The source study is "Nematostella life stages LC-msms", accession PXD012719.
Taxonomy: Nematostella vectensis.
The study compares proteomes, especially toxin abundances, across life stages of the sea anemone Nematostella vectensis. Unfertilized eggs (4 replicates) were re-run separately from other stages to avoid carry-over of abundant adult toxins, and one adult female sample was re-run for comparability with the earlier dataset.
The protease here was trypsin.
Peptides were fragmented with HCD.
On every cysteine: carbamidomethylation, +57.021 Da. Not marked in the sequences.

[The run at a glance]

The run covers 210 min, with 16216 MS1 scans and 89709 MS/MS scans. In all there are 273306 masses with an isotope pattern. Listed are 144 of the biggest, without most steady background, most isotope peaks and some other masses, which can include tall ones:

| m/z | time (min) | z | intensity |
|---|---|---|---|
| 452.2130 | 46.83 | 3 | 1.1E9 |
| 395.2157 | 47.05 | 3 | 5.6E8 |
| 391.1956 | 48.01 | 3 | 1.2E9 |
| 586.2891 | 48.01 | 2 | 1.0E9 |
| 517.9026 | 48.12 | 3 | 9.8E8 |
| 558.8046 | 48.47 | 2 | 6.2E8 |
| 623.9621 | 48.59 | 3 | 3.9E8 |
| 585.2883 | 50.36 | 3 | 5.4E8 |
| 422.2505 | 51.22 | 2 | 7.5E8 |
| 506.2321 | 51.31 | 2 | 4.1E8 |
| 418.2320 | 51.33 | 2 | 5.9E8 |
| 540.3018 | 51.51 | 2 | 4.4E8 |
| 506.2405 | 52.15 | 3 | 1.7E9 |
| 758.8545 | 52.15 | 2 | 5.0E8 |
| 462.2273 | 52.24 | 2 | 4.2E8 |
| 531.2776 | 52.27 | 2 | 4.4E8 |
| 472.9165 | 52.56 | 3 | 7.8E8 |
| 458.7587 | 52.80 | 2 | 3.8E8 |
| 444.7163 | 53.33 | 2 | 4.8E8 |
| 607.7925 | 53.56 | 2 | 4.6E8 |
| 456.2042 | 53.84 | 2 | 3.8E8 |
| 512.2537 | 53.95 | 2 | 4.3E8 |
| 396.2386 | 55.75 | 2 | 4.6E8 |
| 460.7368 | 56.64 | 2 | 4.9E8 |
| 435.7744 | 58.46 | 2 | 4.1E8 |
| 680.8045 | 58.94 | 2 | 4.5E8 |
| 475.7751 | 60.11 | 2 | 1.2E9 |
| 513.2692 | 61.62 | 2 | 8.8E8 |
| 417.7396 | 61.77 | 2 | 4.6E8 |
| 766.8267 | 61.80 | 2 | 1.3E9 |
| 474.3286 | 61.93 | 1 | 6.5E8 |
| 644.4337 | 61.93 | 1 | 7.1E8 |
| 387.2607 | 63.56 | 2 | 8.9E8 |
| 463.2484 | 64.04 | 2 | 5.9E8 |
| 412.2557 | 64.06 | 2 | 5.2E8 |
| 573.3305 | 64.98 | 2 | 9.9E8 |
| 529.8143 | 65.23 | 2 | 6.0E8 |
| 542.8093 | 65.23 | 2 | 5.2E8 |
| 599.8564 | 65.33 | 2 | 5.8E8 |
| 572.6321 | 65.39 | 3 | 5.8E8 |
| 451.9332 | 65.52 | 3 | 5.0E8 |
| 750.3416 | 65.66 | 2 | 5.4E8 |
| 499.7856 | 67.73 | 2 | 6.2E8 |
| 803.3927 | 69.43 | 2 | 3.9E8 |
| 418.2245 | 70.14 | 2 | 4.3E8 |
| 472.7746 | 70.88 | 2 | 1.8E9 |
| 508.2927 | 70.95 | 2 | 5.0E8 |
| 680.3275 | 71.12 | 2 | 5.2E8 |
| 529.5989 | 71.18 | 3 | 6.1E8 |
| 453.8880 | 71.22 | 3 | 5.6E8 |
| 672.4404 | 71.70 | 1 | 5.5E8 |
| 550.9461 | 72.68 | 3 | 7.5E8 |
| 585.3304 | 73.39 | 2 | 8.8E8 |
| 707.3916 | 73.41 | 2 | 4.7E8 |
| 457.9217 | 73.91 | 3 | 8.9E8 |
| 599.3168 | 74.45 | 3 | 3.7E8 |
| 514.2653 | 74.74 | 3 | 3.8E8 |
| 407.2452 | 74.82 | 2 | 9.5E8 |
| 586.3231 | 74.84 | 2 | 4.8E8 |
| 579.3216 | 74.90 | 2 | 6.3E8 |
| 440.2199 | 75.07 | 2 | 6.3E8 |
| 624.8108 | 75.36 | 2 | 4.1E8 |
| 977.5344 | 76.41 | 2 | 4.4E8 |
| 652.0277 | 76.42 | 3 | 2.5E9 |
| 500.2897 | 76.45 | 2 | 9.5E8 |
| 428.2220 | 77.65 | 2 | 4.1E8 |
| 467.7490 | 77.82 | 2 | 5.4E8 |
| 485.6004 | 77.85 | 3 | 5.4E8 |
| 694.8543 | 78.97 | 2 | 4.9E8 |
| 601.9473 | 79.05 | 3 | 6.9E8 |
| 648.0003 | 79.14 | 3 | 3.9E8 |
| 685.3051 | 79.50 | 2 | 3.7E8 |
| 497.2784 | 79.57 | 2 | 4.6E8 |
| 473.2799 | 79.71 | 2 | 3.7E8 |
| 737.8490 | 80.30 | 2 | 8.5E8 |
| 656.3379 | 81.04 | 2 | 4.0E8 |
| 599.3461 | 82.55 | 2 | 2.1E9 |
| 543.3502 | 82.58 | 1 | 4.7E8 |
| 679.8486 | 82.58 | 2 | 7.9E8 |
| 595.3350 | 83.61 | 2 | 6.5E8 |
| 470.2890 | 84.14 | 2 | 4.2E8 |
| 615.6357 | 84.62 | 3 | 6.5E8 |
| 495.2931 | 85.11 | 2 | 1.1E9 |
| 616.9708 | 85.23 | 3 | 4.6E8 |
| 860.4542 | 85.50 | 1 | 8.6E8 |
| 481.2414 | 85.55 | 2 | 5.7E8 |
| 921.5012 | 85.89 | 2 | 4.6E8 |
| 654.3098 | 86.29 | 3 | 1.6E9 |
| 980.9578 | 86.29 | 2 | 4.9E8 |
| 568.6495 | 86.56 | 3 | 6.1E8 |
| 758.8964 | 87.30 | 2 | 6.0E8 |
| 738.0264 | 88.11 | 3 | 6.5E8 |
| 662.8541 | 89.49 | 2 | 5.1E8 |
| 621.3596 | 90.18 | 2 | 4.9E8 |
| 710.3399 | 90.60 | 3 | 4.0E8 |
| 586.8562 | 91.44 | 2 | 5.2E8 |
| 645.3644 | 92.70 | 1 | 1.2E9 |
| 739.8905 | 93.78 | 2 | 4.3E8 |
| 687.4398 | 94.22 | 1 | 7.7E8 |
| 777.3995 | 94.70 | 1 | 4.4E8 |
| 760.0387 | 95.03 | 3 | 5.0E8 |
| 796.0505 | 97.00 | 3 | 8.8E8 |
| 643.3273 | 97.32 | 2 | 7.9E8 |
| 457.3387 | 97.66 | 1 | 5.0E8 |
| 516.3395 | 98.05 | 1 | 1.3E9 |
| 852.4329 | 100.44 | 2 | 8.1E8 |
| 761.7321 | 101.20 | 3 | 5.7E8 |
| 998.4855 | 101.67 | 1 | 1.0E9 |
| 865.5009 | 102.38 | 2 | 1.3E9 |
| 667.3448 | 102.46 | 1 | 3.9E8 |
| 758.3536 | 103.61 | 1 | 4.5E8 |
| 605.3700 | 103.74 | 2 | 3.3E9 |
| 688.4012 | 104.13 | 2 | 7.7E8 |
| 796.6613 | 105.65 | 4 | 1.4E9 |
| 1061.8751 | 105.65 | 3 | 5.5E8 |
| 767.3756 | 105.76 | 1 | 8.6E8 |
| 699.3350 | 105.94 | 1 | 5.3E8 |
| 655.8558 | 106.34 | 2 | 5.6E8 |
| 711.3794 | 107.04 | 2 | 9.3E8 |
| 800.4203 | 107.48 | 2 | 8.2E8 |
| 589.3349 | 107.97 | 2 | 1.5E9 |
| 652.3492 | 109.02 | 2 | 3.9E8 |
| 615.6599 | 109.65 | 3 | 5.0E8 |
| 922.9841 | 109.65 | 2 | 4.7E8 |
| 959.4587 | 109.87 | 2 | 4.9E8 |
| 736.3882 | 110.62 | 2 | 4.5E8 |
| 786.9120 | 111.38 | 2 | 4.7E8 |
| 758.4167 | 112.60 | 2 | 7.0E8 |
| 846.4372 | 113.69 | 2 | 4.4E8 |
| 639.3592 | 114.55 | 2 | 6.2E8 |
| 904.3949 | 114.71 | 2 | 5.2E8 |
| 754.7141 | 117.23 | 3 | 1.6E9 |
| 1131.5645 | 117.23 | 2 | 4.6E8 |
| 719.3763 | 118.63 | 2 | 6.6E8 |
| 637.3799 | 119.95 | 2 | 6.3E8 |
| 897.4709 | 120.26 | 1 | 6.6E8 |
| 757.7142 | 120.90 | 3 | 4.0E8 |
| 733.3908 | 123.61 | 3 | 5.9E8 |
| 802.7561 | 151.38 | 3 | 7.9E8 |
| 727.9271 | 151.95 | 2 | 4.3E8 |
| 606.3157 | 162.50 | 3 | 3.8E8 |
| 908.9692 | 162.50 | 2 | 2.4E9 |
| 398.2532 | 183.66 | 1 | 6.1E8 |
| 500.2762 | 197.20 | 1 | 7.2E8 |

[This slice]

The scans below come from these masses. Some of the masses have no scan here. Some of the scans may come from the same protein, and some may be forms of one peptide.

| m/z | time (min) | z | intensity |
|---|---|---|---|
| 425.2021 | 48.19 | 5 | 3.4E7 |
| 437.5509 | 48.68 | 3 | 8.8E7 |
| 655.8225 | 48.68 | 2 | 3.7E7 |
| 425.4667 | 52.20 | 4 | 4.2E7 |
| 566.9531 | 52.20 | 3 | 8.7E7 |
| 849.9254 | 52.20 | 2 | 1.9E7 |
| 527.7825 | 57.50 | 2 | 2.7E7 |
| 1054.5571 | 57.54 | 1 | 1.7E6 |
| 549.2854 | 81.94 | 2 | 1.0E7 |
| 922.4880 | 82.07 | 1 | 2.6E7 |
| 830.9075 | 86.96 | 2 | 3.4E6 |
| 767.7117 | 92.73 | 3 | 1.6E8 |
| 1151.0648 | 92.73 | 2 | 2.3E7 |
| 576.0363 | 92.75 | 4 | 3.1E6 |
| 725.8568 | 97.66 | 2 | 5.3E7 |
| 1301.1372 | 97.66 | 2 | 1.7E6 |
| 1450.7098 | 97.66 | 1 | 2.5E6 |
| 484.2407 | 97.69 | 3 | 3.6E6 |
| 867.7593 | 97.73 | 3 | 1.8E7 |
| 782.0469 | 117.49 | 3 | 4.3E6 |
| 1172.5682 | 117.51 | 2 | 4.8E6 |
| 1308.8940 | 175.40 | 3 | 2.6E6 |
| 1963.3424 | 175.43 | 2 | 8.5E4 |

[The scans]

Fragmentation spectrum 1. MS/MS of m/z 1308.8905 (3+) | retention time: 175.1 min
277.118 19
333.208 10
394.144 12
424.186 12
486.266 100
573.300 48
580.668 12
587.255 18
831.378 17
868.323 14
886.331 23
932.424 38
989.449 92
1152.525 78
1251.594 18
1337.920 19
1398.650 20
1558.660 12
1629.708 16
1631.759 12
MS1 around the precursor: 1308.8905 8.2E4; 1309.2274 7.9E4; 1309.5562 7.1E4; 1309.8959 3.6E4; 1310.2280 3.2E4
Ranking:
1) EFFMDSEPCTLDCTMFGLLACFVYGTEESPQNK at M+1: 90%
Source protein: Failed axon connections homolog (NEMVEDRAFT_v1g98829, A7RZI7)
Peak identities: {"277.118": "b_2", "394.144": "FMD internal", "424.186": "b_3", "486.266": "y_4", "573.300": "y_5", "831.378": "y_7", "868.323": "b_7-H2O", "886.331": "b_7", "932.424": "y_8", "989.449": "y_9", "1152.525": "y_10", "1251.594": "y_11", "1398.650": "y_12", "1558.660": "y_13", "1629.708": "y_14"}

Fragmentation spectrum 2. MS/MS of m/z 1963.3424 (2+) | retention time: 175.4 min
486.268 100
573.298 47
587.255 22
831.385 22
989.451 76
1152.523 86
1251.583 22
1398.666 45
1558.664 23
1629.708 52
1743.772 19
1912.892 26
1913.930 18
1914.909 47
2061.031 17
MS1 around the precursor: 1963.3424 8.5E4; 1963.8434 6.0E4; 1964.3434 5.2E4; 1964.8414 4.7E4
Ranking:
1) EFFMDSEPCTLDCTMFGLLACFVYGTEESPQNK at M+2: 90%
Source protein: Failed axon connections homolog (NEMVEDRAFT_v1g98829, A7RZI7)
Peak identities: {"486.268": "y_4", "573.298": "y_5", "831.385": "y_7", "989.451": "y_9", "1152.523": "y_10", "1251.583": "y_11", "1398.666": "y_12", "1558.664": "y_13", "1629.708": "y_14", "1912.892": "y_17"}

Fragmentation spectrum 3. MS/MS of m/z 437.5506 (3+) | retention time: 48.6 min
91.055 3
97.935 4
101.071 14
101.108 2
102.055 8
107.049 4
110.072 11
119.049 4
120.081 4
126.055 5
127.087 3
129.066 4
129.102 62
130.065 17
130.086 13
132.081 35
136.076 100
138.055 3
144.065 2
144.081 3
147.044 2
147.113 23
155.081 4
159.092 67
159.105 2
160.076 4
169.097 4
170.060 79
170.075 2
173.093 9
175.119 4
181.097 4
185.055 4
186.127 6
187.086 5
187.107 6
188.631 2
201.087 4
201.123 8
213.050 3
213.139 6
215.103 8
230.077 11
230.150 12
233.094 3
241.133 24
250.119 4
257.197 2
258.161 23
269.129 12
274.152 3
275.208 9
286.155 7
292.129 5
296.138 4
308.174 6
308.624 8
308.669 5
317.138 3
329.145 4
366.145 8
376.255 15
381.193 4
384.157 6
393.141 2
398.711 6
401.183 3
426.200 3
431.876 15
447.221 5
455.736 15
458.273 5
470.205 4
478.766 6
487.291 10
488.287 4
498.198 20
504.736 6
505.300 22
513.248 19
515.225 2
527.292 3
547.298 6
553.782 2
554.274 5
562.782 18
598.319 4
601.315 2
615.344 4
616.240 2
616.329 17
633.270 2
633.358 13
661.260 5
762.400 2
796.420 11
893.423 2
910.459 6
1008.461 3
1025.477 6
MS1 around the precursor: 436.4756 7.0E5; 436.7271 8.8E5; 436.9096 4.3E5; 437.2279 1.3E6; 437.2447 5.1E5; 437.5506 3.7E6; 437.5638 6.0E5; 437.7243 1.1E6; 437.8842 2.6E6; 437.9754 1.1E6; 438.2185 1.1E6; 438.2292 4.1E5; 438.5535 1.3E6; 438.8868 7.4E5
Ranking:
1) WVDNYQETKK: 99%
Source protein: Failed axon connections homolog (NEMVEDRAFT_v1g98829, A7RZI7)
Peak identities: {"101.071": "imm. Q", "101.108": "imm. K", "102.055": "imm. E", "129.102": "y_1-H2O", "130.086": "y_1-NH3", "136.076": "imm. Y", "147.113": "y_1", "159.092": "imm. W", "187.107": "VD-CO internal", "188.631": "y_3(2+)", "215.103": "VD internal", "230.077": "DN internal", "230.150": "TK internal", "257.197": "y_2-H2O", "258.161": "a_2", "275.208": "y_2", "286.155": "b_2", "292.129": "YQ internal", "308.174": "y_5-H2O(2+)", "308.669": "y_5-NH3(2+)", "329.145": "VDN internal", "376.255": "y_3", "393.141": "DNY internal", "398.711": "y_6(2+)", "401.183": "b_3", "431.876": "p-NH3(3+)", "447.221": "y_7-NH3(2+)", "455.736": "y_7(2+)", "487.291": "y_4-H2O", "498.198": "b_4-NH3", "504.736": "y_8-NH3(2+)", "505.300": "y_4", "513.248": "y_8(2+)", "515.225": "b_4", "553.782": "y_9-H2O(2+)", "554.274": "y_9-NH3(2+)", "562.782": "y_9(2+)", "615.344": "y_5-H2O", "616.329": "y_5-NH3", "633.358": "y_5", "661.260": "b_5-NH3", "796.420": "y_6", "910.459": "y_7", "1008.461": "y_8-NH3"}

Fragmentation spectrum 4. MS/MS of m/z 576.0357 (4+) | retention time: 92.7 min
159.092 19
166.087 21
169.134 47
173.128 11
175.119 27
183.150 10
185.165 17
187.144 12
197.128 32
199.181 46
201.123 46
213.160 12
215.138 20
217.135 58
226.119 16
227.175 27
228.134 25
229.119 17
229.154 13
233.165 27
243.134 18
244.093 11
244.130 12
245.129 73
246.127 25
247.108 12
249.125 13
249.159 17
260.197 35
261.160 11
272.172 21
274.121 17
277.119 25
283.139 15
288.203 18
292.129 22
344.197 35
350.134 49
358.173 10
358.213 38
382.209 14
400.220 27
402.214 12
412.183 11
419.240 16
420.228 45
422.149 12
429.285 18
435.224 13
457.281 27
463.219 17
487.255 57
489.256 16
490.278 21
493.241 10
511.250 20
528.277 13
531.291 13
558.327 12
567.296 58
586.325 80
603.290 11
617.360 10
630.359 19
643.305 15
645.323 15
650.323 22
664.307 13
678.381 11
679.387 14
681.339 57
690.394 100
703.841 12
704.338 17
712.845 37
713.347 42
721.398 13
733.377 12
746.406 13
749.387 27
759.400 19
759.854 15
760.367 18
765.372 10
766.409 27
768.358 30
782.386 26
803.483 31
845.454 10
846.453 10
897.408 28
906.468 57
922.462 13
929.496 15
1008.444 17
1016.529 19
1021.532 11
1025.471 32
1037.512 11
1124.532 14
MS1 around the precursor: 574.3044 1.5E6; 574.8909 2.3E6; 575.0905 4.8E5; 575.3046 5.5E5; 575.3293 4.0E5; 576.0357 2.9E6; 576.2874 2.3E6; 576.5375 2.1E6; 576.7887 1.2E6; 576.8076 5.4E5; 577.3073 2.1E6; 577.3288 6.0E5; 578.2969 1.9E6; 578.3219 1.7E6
Ranking:
1) VPFIEYQGDKVQDTNFCIK: 99%
Source protein: Failed axon connections homolog (NEMVEDRAFT_v1g98829, A7RZI7)
Peak identities: {"169.134": "a_2", "197.128": "b_2", "260.197": "y_2", "344.197": "b_3", "358.213": "PFI internal", "400.220": "GDKV internal", "402.214": "y_3-H2O", "420.228": "y_3", "422.149": "NFC internal", "429.285": "a_4", "457.281": "b_4", "487.255": "PFIE internal", "558.327": "a_5", "567.296": "y_4", "586.325": "b_5", "650.323": "PFIEY internal", "664.307": "y_5-NH3", "681.339": "y_5", "703.841": "y_12-H2O(2+)", "704.338": "y_12-NH3(2+)", "712.845": "y_12(2+)", "713.347": "y_12(2+) 13C", "749.387": "b_6", "768.358": "y_13-NH3(2+)", "782.386": "y_6", "897.408": "y_7", "1008.444": "y_8-NH3", "1025.471": "y_8", "1124.532": "y_9"}

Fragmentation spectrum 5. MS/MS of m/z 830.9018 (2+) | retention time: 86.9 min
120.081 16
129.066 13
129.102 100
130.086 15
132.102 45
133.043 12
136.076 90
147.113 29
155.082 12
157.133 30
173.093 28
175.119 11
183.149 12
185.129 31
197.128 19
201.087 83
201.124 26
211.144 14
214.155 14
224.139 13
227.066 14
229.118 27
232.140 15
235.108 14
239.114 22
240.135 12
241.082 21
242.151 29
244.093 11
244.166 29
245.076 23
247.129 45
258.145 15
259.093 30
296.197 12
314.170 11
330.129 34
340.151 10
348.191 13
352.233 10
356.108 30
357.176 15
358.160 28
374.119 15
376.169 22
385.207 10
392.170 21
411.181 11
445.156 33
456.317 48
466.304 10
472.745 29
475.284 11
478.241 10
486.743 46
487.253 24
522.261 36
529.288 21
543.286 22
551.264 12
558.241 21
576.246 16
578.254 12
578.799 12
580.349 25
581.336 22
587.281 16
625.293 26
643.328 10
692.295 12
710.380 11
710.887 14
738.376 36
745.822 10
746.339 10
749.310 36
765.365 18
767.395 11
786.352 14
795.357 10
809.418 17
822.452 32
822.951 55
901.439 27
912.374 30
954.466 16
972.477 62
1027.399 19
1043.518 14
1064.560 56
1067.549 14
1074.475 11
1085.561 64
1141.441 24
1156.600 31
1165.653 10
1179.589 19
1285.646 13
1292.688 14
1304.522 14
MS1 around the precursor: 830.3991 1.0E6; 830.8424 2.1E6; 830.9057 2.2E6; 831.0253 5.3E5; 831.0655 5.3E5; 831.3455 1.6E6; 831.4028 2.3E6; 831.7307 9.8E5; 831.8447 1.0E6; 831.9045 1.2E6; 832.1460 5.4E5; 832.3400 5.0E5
Ranking:
1) HTKEEIYAIAEEDL: 99%
Source protein: Failed axon connections homolog (NEMVEDRAFT_v1g98829, A7RZI7)
Peak identities: {"132.102": "y_1", "136.076": "imm. Y", "229.118": "y_2-H2O", "239.114": "b_2", "247.129": "y_2", "314.170": "IAE internal", "330.129": "AEE internal", "348.191": "IYA internal", "356.108": "EED-H2O internal", "358.160": "y_3-H2O", "374.119": "EED internal", "376.169": "y_3", "385.207": "AIAE internal", "445.156": "AEED internal", "478.241": "b_4-H2O", "486.743": "b_8(2+)", "543.286": "b_9(2+)", "558.241": "y_5-H2O", "576.246": "y_5", "578.799": "b_10(2+)", "625.293": "b_5", "643.328": "b_11(2+)", "710.380": "a_6", "738.376": "b_6", "765.365": "b_13(2+)", "901.439": "b_7", "954.466": "b_8-H2O", "972.477": "b_8", "1067.549": "b_9-H2O", "1085.561": "b_9", "1156.600": "b_10", "1285.646": "b_11"}

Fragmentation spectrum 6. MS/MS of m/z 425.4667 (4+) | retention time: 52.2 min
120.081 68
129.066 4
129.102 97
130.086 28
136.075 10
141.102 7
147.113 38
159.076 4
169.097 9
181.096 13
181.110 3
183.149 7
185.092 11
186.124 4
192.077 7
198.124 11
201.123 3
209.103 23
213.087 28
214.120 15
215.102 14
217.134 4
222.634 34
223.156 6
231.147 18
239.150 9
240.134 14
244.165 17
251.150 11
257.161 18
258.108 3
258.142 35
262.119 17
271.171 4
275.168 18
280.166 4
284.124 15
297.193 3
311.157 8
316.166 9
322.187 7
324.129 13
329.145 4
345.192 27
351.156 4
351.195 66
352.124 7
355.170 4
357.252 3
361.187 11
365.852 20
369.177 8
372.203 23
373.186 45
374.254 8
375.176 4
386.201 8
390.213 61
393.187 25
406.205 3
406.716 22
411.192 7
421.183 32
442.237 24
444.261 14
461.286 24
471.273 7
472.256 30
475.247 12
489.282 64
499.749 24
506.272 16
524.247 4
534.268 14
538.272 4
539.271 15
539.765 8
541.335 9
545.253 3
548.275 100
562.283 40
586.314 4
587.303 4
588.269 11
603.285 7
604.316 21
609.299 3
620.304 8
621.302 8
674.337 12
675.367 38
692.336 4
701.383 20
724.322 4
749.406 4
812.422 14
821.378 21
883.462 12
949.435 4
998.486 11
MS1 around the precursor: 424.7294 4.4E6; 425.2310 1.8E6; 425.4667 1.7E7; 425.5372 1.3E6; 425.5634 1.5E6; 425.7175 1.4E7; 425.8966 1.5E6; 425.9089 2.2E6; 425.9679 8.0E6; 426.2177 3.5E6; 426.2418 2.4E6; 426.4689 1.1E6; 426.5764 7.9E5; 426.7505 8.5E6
Ranking:
1) KFNVDPDAHLSAEQK: 99%
Source protein: Failed axon connections homolog (NEMVEDRAFT_v1g98829, A7RZI7)
Peak identities: {"120.081": "imm. F", "129.102": "y_1-H2O", "130.086": "y_1-NH3", "147.113": "y_1", "159.076": "SA internal", "181.110": "AH-CO internal", "185.092": "DP-CO internal", "186.124": "NV-CO internal", "201.123": "LS internal", "209.103": "AH internal", "213.087": "DP internal", "214.120": "NV internal", "215.102": "VD internal", "223.156": "HL-CO internal", "251.150": "HL internal", "257.161": "y_2-H2O", "258.108": "EQ internal", "258.142": "y_2-NH3", "262.119": "FN internal", "275.168": "y_2", "284.124": "PDA internal", "322.187": "AHL internal", "324.129": "DAH internal", "329.145": "NVD internal", "361.187": "FNV internal", "365.852": "y_10(3+)", "372.203": "b_3-H2O", "373.186": "b_3-NH3", "386.201": "y_3-H2O", "390.213": "b_3", "406.716": "y_7(2+)", "421.183": "PDAH internal", "442.237": "y_8(2+)", "461.286": "a_4", "471.273": "b_4-H2O", "472.256": "b_4-NH3", "475.247": "y_4", "489.282": "b_4", "499.749": "y_9(2+)", "534.268": "PDAHL internal", "539.271": "y_10-H2O(2+)", "539.765": "y_10-NH3(2+)", "545.253": "y_5-NH3", "548.275": "y_10(2+)", "562.283": "y_5", "604.316": "b_5", "621.302": "PDAHLS internal", "675.367": "y_6", "812.422": "y_7", "883.462": "y_8", "998.486": "y_9"}

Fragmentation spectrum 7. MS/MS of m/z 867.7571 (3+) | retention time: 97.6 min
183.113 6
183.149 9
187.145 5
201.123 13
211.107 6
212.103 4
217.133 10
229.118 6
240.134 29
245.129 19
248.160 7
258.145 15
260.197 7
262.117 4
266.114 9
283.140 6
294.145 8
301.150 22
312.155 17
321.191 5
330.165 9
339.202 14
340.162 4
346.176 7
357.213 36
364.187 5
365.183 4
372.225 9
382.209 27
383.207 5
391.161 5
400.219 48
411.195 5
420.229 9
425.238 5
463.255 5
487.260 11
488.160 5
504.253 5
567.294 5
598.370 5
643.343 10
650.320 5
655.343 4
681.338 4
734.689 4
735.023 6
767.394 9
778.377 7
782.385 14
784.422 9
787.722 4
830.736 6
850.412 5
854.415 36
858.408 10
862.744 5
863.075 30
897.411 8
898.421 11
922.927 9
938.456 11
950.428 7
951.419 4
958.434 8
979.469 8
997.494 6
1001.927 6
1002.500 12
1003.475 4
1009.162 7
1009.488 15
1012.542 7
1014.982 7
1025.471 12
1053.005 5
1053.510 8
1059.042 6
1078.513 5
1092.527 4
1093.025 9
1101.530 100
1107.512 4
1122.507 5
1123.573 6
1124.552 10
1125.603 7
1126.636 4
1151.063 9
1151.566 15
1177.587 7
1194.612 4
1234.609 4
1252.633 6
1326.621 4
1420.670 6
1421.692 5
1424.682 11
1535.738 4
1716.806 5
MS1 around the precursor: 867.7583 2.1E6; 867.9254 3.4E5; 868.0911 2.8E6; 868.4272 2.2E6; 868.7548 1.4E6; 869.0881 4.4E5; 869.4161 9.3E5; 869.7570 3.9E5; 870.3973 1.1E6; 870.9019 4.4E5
Relative to scan 4, the neutral mass is about 300.14 Da heavier. The peaks in common include that scan's y_2, y_3, y_4, y_5, y_6, y_7 and y_8. Moved by the same mass: that scan's y_9 to 1424.682 (y_12 here).
Ranking:
1) (carb)-EKVPFIEYQGDKVQDTNFCIK: 85%
Source protein: Failed axon connections homolog (NEMVEDRAFT_v1g98829, A7RZI7)
Peak identities: {"217.133": "PF-CO internal", "240.134": "b_4-H2O(2+)", "245.129": "PF internal", "260.197": "y_2", "262.117": "NF internal", "283.140": "b_2-H2O", "301.150": "b_2", "372.225": "a_3", "382.209": "b_3-H2O", "400.219": "b_3", "420.229": "y_3", "567.294": "y_4", "650.320": "PFIEY internal", "681.338": "y_5", "734.689": "y_18(3+)", "735.023": "y_18(3+) 13C", "778.377": "PFIEYQ internal", "782.385": "y_6", "858.408": "y_14(2+)", "897.411": "y_7", "922.927": "y_15(2+)", "979.469": "y_16(2+)", "1025.471": "y_8", "1053.005": "y_17(2+)", "1053.510": "y_17(2+) 13C", "1092.527": "y_18-H2O(2+)", "1093.025": "y_18-NH3(2+)", "1101.530": "y_18(2+)", "1107.512": "y_9-NH3", "1151.063": "y_19(2+)", "1151.566": "y_19(2+) 13C", "1177.587": "b_9", "1234.609": "b_10", "1252.633": "y_10", "1424.682": "y_12"}

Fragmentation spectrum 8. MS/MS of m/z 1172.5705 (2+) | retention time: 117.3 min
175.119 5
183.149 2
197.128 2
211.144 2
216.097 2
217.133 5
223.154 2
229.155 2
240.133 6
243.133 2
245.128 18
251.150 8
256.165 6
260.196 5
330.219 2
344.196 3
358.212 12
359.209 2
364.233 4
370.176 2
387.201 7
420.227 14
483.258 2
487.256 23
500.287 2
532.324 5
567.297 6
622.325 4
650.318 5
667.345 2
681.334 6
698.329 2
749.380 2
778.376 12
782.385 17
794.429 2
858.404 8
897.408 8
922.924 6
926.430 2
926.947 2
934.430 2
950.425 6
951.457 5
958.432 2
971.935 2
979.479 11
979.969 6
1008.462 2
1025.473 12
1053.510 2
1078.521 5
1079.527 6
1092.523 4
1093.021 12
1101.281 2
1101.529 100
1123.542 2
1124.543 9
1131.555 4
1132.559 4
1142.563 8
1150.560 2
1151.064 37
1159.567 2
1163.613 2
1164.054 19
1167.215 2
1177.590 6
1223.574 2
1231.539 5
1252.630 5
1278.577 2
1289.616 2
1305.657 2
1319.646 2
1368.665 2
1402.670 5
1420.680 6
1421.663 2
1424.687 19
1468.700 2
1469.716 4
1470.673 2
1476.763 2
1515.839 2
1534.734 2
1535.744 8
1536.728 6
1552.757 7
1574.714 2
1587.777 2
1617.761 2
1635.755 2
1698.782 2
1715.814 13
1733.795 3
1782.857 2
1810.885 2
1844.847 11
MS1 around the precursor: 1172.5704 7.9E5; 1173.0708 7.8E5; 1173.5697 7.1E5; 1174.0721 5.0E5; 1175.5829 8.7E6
Compared with scan 4, this peptide measures about 43.01 Da heavier. Shared peaks include that scan's y_2, y_3, y_4, y_5, y_6, y_7, y_8 and y_9. Moved by the same mass: scan 4's b_2 to 240.133, b_3 to 387.201, b_4 to 500.287.
Ranking:
1) (carb)-VPFIEYQGDKVQDTNFCIK: 85%
Source protein: Failed axon connections homolog (NEMVEDRAFT_v1g98829, A7RZI7)
Peak identities: {"216.097": "TN internal", "217.133": "PF-CO internal", "240.133": "b_2", "243.133": "IE internal", "245.128": "PF internal", "260.196": "y_2", "358.212": "PFI internal", "359.209": "a_3", "387.201": "b_3", "420.227": "y_3", "487.256": "PFIE internal", "500.287": "b_4", "567.297": "y_4", "650.318": "PFIEY internal", "681.334": "y_5", "778.376": "PFIEYQ internal", "782.385": "y_6", "858.404": "y_14(2+)", "897.408": "y_7", "922.924": "y_15(2+)", "979.479": "y_16(2+)", "1008.462": "y_8-NH3", "1025.473": "y_8", "1092.523": "y_18-H2O(2+)", "1093.021": "y_18-NH3(2+)", "1101.529": "y_18(2+)", "1124.543": "y_9", "1164.054": "p-NH3(2+)", "1252.630": "y_10", "1319.646": "b_11", "1424.687": "y_12", "1534.734": "y_13-H2O", "1535.744": "y_13-NH3", "1552.757": "y_13", "1698.782": "y_14-NH3", "1715.814": "y_14", "1844.847": "y_15"}

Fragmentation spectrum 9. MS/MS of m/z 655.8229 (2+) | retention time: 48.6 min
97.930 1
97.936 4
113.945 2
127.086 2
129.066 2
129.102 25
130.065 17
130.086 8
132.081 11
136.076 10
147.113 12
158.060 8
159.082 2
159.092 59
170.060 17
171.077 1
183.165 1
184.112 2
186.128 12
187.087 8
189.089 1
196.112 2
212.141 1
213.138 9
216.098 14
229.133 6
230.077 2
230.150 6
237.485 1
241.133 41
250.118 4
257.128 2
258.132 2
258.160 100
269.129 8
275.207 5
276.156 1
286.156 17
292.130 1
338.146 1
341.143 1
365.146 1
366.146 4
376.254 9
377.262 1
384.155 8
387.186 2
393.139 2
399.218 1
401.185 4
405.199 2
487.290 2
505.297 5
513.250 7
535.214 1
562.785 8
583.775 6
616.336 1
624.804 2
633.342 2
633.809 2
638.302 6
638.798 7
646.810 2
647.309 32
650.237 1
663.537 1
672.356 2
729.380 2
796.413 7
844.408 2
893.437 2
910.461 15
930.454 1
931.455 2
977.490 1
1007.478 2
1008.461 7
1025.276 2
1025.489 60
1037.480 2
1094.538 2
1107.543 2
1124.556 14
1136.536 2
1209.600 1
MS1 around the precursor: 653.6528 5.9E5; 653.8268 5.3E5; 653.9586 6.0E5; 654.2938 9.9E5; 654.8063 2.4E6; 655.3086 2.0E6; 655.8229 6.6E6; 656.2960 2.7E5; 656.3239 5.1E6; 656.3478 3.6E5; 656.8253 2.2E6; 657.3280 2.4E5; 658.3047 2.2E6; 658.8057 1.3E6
Same neutral mass as scan 3, in a different charge state and at about the same time. The peaks in common include scan 3's y_1, y_2, y_3, y_4, y_6, y_7, y_8(2+) and y_9(2+).
Ranking:
1) WVDNYQETKK: 99%
Source protein: Failed axon connections homolog (NEMVEDRAFT_v1g98829, A7RZI7)
Peak identities: {"129.102": "y_1-H2O", "130.086": "y_1-NH3", "136.076": "imm. Y", "147.113": "y_1", "159.092": "imm. W", "212.141": "TK-H2O internal", "230.077": "DN internal", "230.150": "TK internal", "258.160": "a_2", "275.207": "y_2", "286.156": "b_2", "292.130": "YQ internal", "376.254": "y_3", "393.139": "DNY internal", "401.185": "b_3", "487.290": "y_4-H2O", "505.297": "y_4", "513.250": "y_8(2+)", "535.214": "NYQE internal", "562.785": "y_9(2+)", "616.336": "y_5-NH3", "646.810": "p-H2O(2+)", "647.309": "p-NH3(2+)", "796.413": "y_6", "893.437": "y_7-NH3", "910.461": "y_7", "1007.478": "y_8-H2O", "1008.461": "y_8-NH3", "1025.489": "y_8", "1107.543": "y_9-NH3", "1124.556": "y_9"}

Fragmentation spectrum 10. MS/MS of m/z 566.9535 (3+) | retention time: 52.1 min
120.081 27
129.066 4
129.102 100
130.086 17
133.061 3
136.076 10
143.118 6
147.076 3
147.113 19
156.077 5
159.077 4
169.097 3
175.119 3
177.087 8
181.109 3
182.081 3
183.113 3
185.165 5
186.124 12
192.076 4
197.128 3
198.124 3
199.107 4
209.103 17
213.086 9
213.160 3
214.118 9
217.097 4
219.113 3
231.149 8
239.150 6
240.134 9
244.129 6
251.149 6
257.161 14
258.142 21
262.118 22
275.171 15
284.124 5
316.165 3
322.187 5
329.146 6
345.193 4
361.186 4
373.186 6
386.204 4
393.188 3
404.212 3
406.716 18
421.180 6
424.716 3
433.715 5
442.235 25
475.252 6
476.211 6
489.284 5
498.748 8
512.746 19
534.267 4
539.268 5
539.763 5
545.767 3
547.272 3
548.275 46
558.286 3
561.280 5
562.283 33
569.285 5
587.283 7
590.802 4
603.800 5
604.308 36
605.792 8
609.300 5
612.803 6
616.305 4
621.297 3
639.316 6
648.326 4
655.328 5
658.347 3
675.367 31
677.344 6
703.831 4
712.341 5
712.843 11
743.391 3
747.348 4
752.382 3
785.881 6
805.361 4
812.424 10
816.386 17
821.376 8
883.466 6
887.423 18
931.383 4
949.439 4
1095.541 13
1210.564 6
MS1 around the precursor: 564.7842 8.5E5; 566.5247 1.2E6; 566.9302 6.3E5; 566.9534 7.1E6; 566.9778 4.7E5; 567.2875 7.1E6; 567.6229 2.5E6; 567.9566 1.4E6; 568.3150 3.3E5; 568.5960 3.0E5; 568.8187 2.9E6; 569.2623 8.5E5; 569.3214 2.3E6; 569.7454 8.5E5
Same neutral mass as scan 6, at another charge and at about the same time. Recurring here: that scan's y_4, y_5, y_6, y_7, y_7(2+), y_8, y_8(2+) and y_10(2+).
Ranking:
1) KFNVDPDAHLSAEQK: 99%
Source protein: Failed axon connections homolog (NEMVEDRAFT_v1g98829, A7RZI7)
Peak identities: {"120.081": "imm. F", "129.102": "y_1-H2O", "130.086": "y_1-NH3", "147.113": "y_1", "159.077": "SA internal", "181.109": "AH-CO internal", "186.124": "NV-CO internal", "209.103": "AH internal", "213.086": "DP internal", "214.118": "NV internal", "251.149": "HL internal", "257.161": "y_2-H2O", "258.142": "y_2-NH3", "262.118": "FN internal", "275.171": "y_2", "284.124": "PDA internal", "322.187": "AHL internal", "329.146": "NVD internal", "361.186": "FNV internal", "373.186": "b_3-NH3", "386.204": "y_3-H2O", "404.212": "y_3", "406.716": "y_7(2+)", "421.180": "PDAH internal", "433.715": "y_8-NH3(2+)", "442.235": "y_8(2+)", "475.252": "y_4", "476.211": "FNVD internal", "489.284": "b_4", "512.746": "b_9(2+)", "534.267": "PDAHL internal", "539.268": "y_10-H2O(2+)", "539.763": "y_10-NH3(2+)", "548.275": "y_10(2+)", "561.280": "p-NH3(3+)", "562.283": "y_5", "569.285": "b_10(2+)", "587.283": "b_5-NH3", "603.800": "b_11-H2O(2+)", "604.308": "b_5", "605.792": "y_11(2+)", "612.803": "b_11(2+)", "621.297": "PDAHLS internal", "639.316": "b_12-H2O(2+)", "648.326": "b_12(2+)", "655.328": "y_12(2+)", "658.347": "y_6-NH3", "675.367": "y_6", "703.831": "b_13-H2O(2+)", "712.341": "y_13(2+)", "712.843": "b_13(2+)", "785.881": "y_14(2+)", "812.424": "y_7", "816.386": "b_7", "883.466": "y_8", "887.423": "b_8", "1095.541": "y_10", "1210.564": "y_11"}

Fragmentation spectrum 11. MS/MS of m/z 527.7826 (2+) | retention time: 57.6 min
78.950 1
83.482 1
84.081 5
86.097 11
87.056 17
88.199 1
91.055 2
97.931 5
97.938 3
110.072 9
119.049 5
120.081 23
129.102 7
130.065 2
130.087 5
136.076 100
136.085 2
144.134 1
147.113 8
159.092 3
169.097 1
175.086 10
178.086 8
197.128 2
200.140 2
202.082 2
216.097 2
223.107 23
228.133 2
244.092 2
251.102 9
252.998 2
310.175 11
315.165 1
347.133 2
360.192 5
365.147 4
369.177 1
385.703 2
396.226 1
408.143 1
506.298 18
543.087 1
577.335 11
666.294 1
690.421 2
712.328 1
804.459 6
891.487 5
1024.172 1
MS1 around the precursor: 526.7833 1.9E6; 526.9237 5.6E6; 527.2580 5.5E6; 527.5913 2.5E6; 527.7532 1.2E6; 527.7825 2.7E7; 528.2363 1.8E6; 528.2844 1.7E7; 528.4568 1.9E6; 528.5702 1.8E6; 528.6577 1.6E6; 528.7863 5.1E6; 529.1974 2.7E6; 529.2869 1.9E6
Ranking:
1) YSNLAPVYK: 99%
Source protein: Failed axon connections homolog (NEMVEDRAFT_v1g98829, A7RZI7)
Peak identities: {"84.081": "imm. K-NH3", "86.097": "imm. L/I", "87.056": "imm. N", "129.102": "y_1-H2O", "130.087": "y_1-NH3", "136.076": "imm. Y", "147.113": "y_1", "169.097": "AP internal", "197.128": "PV internal", "200.140": "NL-CO internal", "202.082": "SN internal", "223.107": "a_2", "228.133": "NL internal", "251.102": "b_2", "310.175": "y_2", "315.165": "SNL internal", "347.133": "b_3-H2O", "360.192": "PVY internal", "365.147": "b_3", "396.226": "NLAP internal", "506.298": "y_4", "577.335": "y_5", "690.421": "y_6", "804.459": "y_7", "891.487": "y_8"}

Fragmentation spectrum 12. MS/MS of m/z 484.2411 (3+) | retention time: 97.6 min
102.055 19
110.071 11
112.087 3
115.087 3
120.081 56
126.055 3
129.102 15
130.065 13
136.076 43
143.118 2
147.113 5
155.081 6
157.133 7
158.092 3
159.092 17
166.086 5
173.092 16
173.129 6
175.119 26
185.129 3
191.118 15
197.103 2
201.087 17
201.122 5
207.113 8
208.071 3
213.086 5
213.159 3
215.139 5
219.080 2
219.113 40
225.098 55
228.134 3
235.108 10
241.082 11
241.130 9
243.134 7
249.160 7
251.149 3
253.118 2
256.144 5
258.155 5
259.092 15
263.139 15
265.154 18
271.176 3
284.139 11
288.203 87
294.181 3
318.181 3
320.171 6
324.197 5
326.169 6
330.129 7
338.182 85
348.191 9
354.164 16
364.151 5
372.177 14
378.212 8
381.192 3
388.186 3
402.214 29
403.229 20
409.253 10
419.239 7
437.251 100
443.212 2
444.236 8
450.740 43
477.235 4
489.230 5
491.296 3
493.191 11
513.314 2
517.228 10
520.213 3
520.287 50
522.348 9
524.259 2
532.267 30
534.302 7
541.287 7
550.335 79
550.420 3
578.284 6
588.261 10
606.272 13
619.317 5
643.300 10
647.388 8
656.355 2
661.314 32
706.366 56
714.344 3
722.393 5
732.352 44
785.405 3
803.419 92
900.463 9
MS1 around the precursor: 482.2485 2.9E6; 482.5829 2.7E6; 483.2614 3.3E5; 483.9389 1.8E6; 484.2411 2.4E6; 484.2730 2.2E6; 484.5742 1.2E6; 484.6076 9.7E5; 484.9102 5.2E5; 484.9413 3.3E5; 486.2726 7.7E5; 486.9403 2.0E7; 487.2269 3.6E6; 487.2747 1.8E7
Ranking:
1) EEIYAIAEEDLR: 99%
Source protein: Failed axon connections homolog (NEMVEDRAFT_v1g98829, A7RZI7)
Peak identities: {"102.055": "a_1", "112.087": "imm. R-NH3", "136.076": "imm. Y", "158.092": "y_1-NH3", "175.119": "y_1", "241.082": "b_2-H2O", "259.092": "b_2", "271.176": "y_2-NH3", "288.203": "y_2", "330.129": "AEE internal", "348.191": "IYA internal", "354.164": "b_3-H2O", "372.177": "b_3", "403.229": "y_3", "443.212": "IAEE internal", "477.235": "EIYA internal", "517.228": "b_4-H2O", "532.267": "y_4", "578.284": "a_5", "588.261": "b_5-H2O", "606.272": "b_5", "643.300": "y_5-H2O", "661.314": "y_5", "714.344": "y_6-H2O", "732.352": "y_6"}

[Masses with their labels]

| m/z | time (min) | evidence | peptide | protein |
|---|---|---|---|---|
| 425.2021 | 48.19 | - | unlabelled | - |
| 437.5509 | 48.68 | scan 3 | WVDNYQETKK | Failed axon connections homolog (A7RZI7) |
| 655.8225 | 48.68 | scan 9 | WVDNYQETKK | Failed axon connections homolog (A7RZI7) |
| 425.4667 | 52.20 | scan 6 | KFNVDPDAHLSAEQK | Failed axon connections homolog (A7RZI7) |
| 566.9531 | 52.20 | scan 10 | KFNVDPDAHLSAEQK | Failed axon connections homolog (A7RZI7) |
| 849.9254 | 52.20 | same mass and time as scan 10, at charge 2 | KFNVDPDAHLSAEQK | Failed axon connections homolog (A7RZI7) |
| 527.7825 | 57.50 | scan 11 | YSNLAPVYK | Failed axon connections homolog (A7RZI7) |
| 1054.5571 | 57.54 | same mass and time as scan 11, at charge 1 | YSNLAPVYK | Failed axon connections homolog (A7RZI7) |
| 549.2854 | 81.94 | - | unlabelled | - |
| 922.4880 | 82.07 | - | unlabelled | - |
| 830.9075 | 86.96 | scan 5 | HTKEEIYAIAEEDL | Failed axon connections homolog (A7RZI7) |
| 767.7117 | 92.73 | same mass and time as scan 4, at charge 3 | VPFIEYQGDKVQDTNFCIK | Failed axon connections homolog (A7RZI7) |
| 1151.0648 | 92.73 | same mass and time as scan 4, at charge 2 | VPFIEYQGDKVQDTNFCIK | Failed axon connections homolog (A7RZI7) |
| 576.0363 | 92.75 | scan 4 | VPFIEYQGDKVQDTNFCIK | Failed axon connections homolog (A7RZI7) |
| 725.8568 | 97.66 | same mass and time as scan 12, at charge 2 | EEIYAIAEEDLR | Failed axon connections homolog (A7RZI7) |
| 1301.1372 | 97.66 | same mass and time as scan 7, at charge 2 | (carb)-EKVPFIEYQGDKVQDTNFCIK | Failed axon connections homolog (A7RZI7) |
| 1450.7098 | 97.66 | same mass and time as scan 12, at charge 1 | EEIYAIAEEDLR | Failed axon connections homolog (A7RZI7) |
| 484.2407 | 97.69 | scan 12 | EEIYAIAEEDLR | Failed axon connections homolog (A7RZI7) |
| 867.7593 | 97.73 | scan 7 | (carb)-EKVPFIEYQGDKVQDTNFCIK | Failed axon connections homolog (A7RZI7) |
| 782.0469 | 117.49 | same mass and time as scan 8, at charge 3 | (carb)-VPFIEYQGDKVQDTNFCIK | Failed axon connections homolog (A7RZI7) |
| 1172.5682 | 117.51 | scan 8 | (carb)-VPFIEYQGDKVQDTNFCIK | Failed axon connections homolog (A7RZI7) |
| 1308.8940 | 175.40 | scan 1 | EFFMDSEPCTLDCTMFGLLACFVYGTEESPQNK at M+1 | Failed axon connections homolog (A7RZI7) |
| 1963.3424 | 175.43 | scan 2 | EFFMDSEPCTLDCTMFGLLACFVYGTEESPQNK at M+2 | Failed axon connections homolog (A7RZI7) |

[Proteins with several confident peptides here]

- Scans 1, 2, 3, 4, 5, 6, 7, 8, 9, 10, 11 and 12: 8 peptides of Failed axon connections homolog (NEMVEDRAFT_v1g98829, A7RZI7). These scans cover residues 46-66, 71-85, 108-117, 119-127, 150-164 and 174-206 of its 230 residues.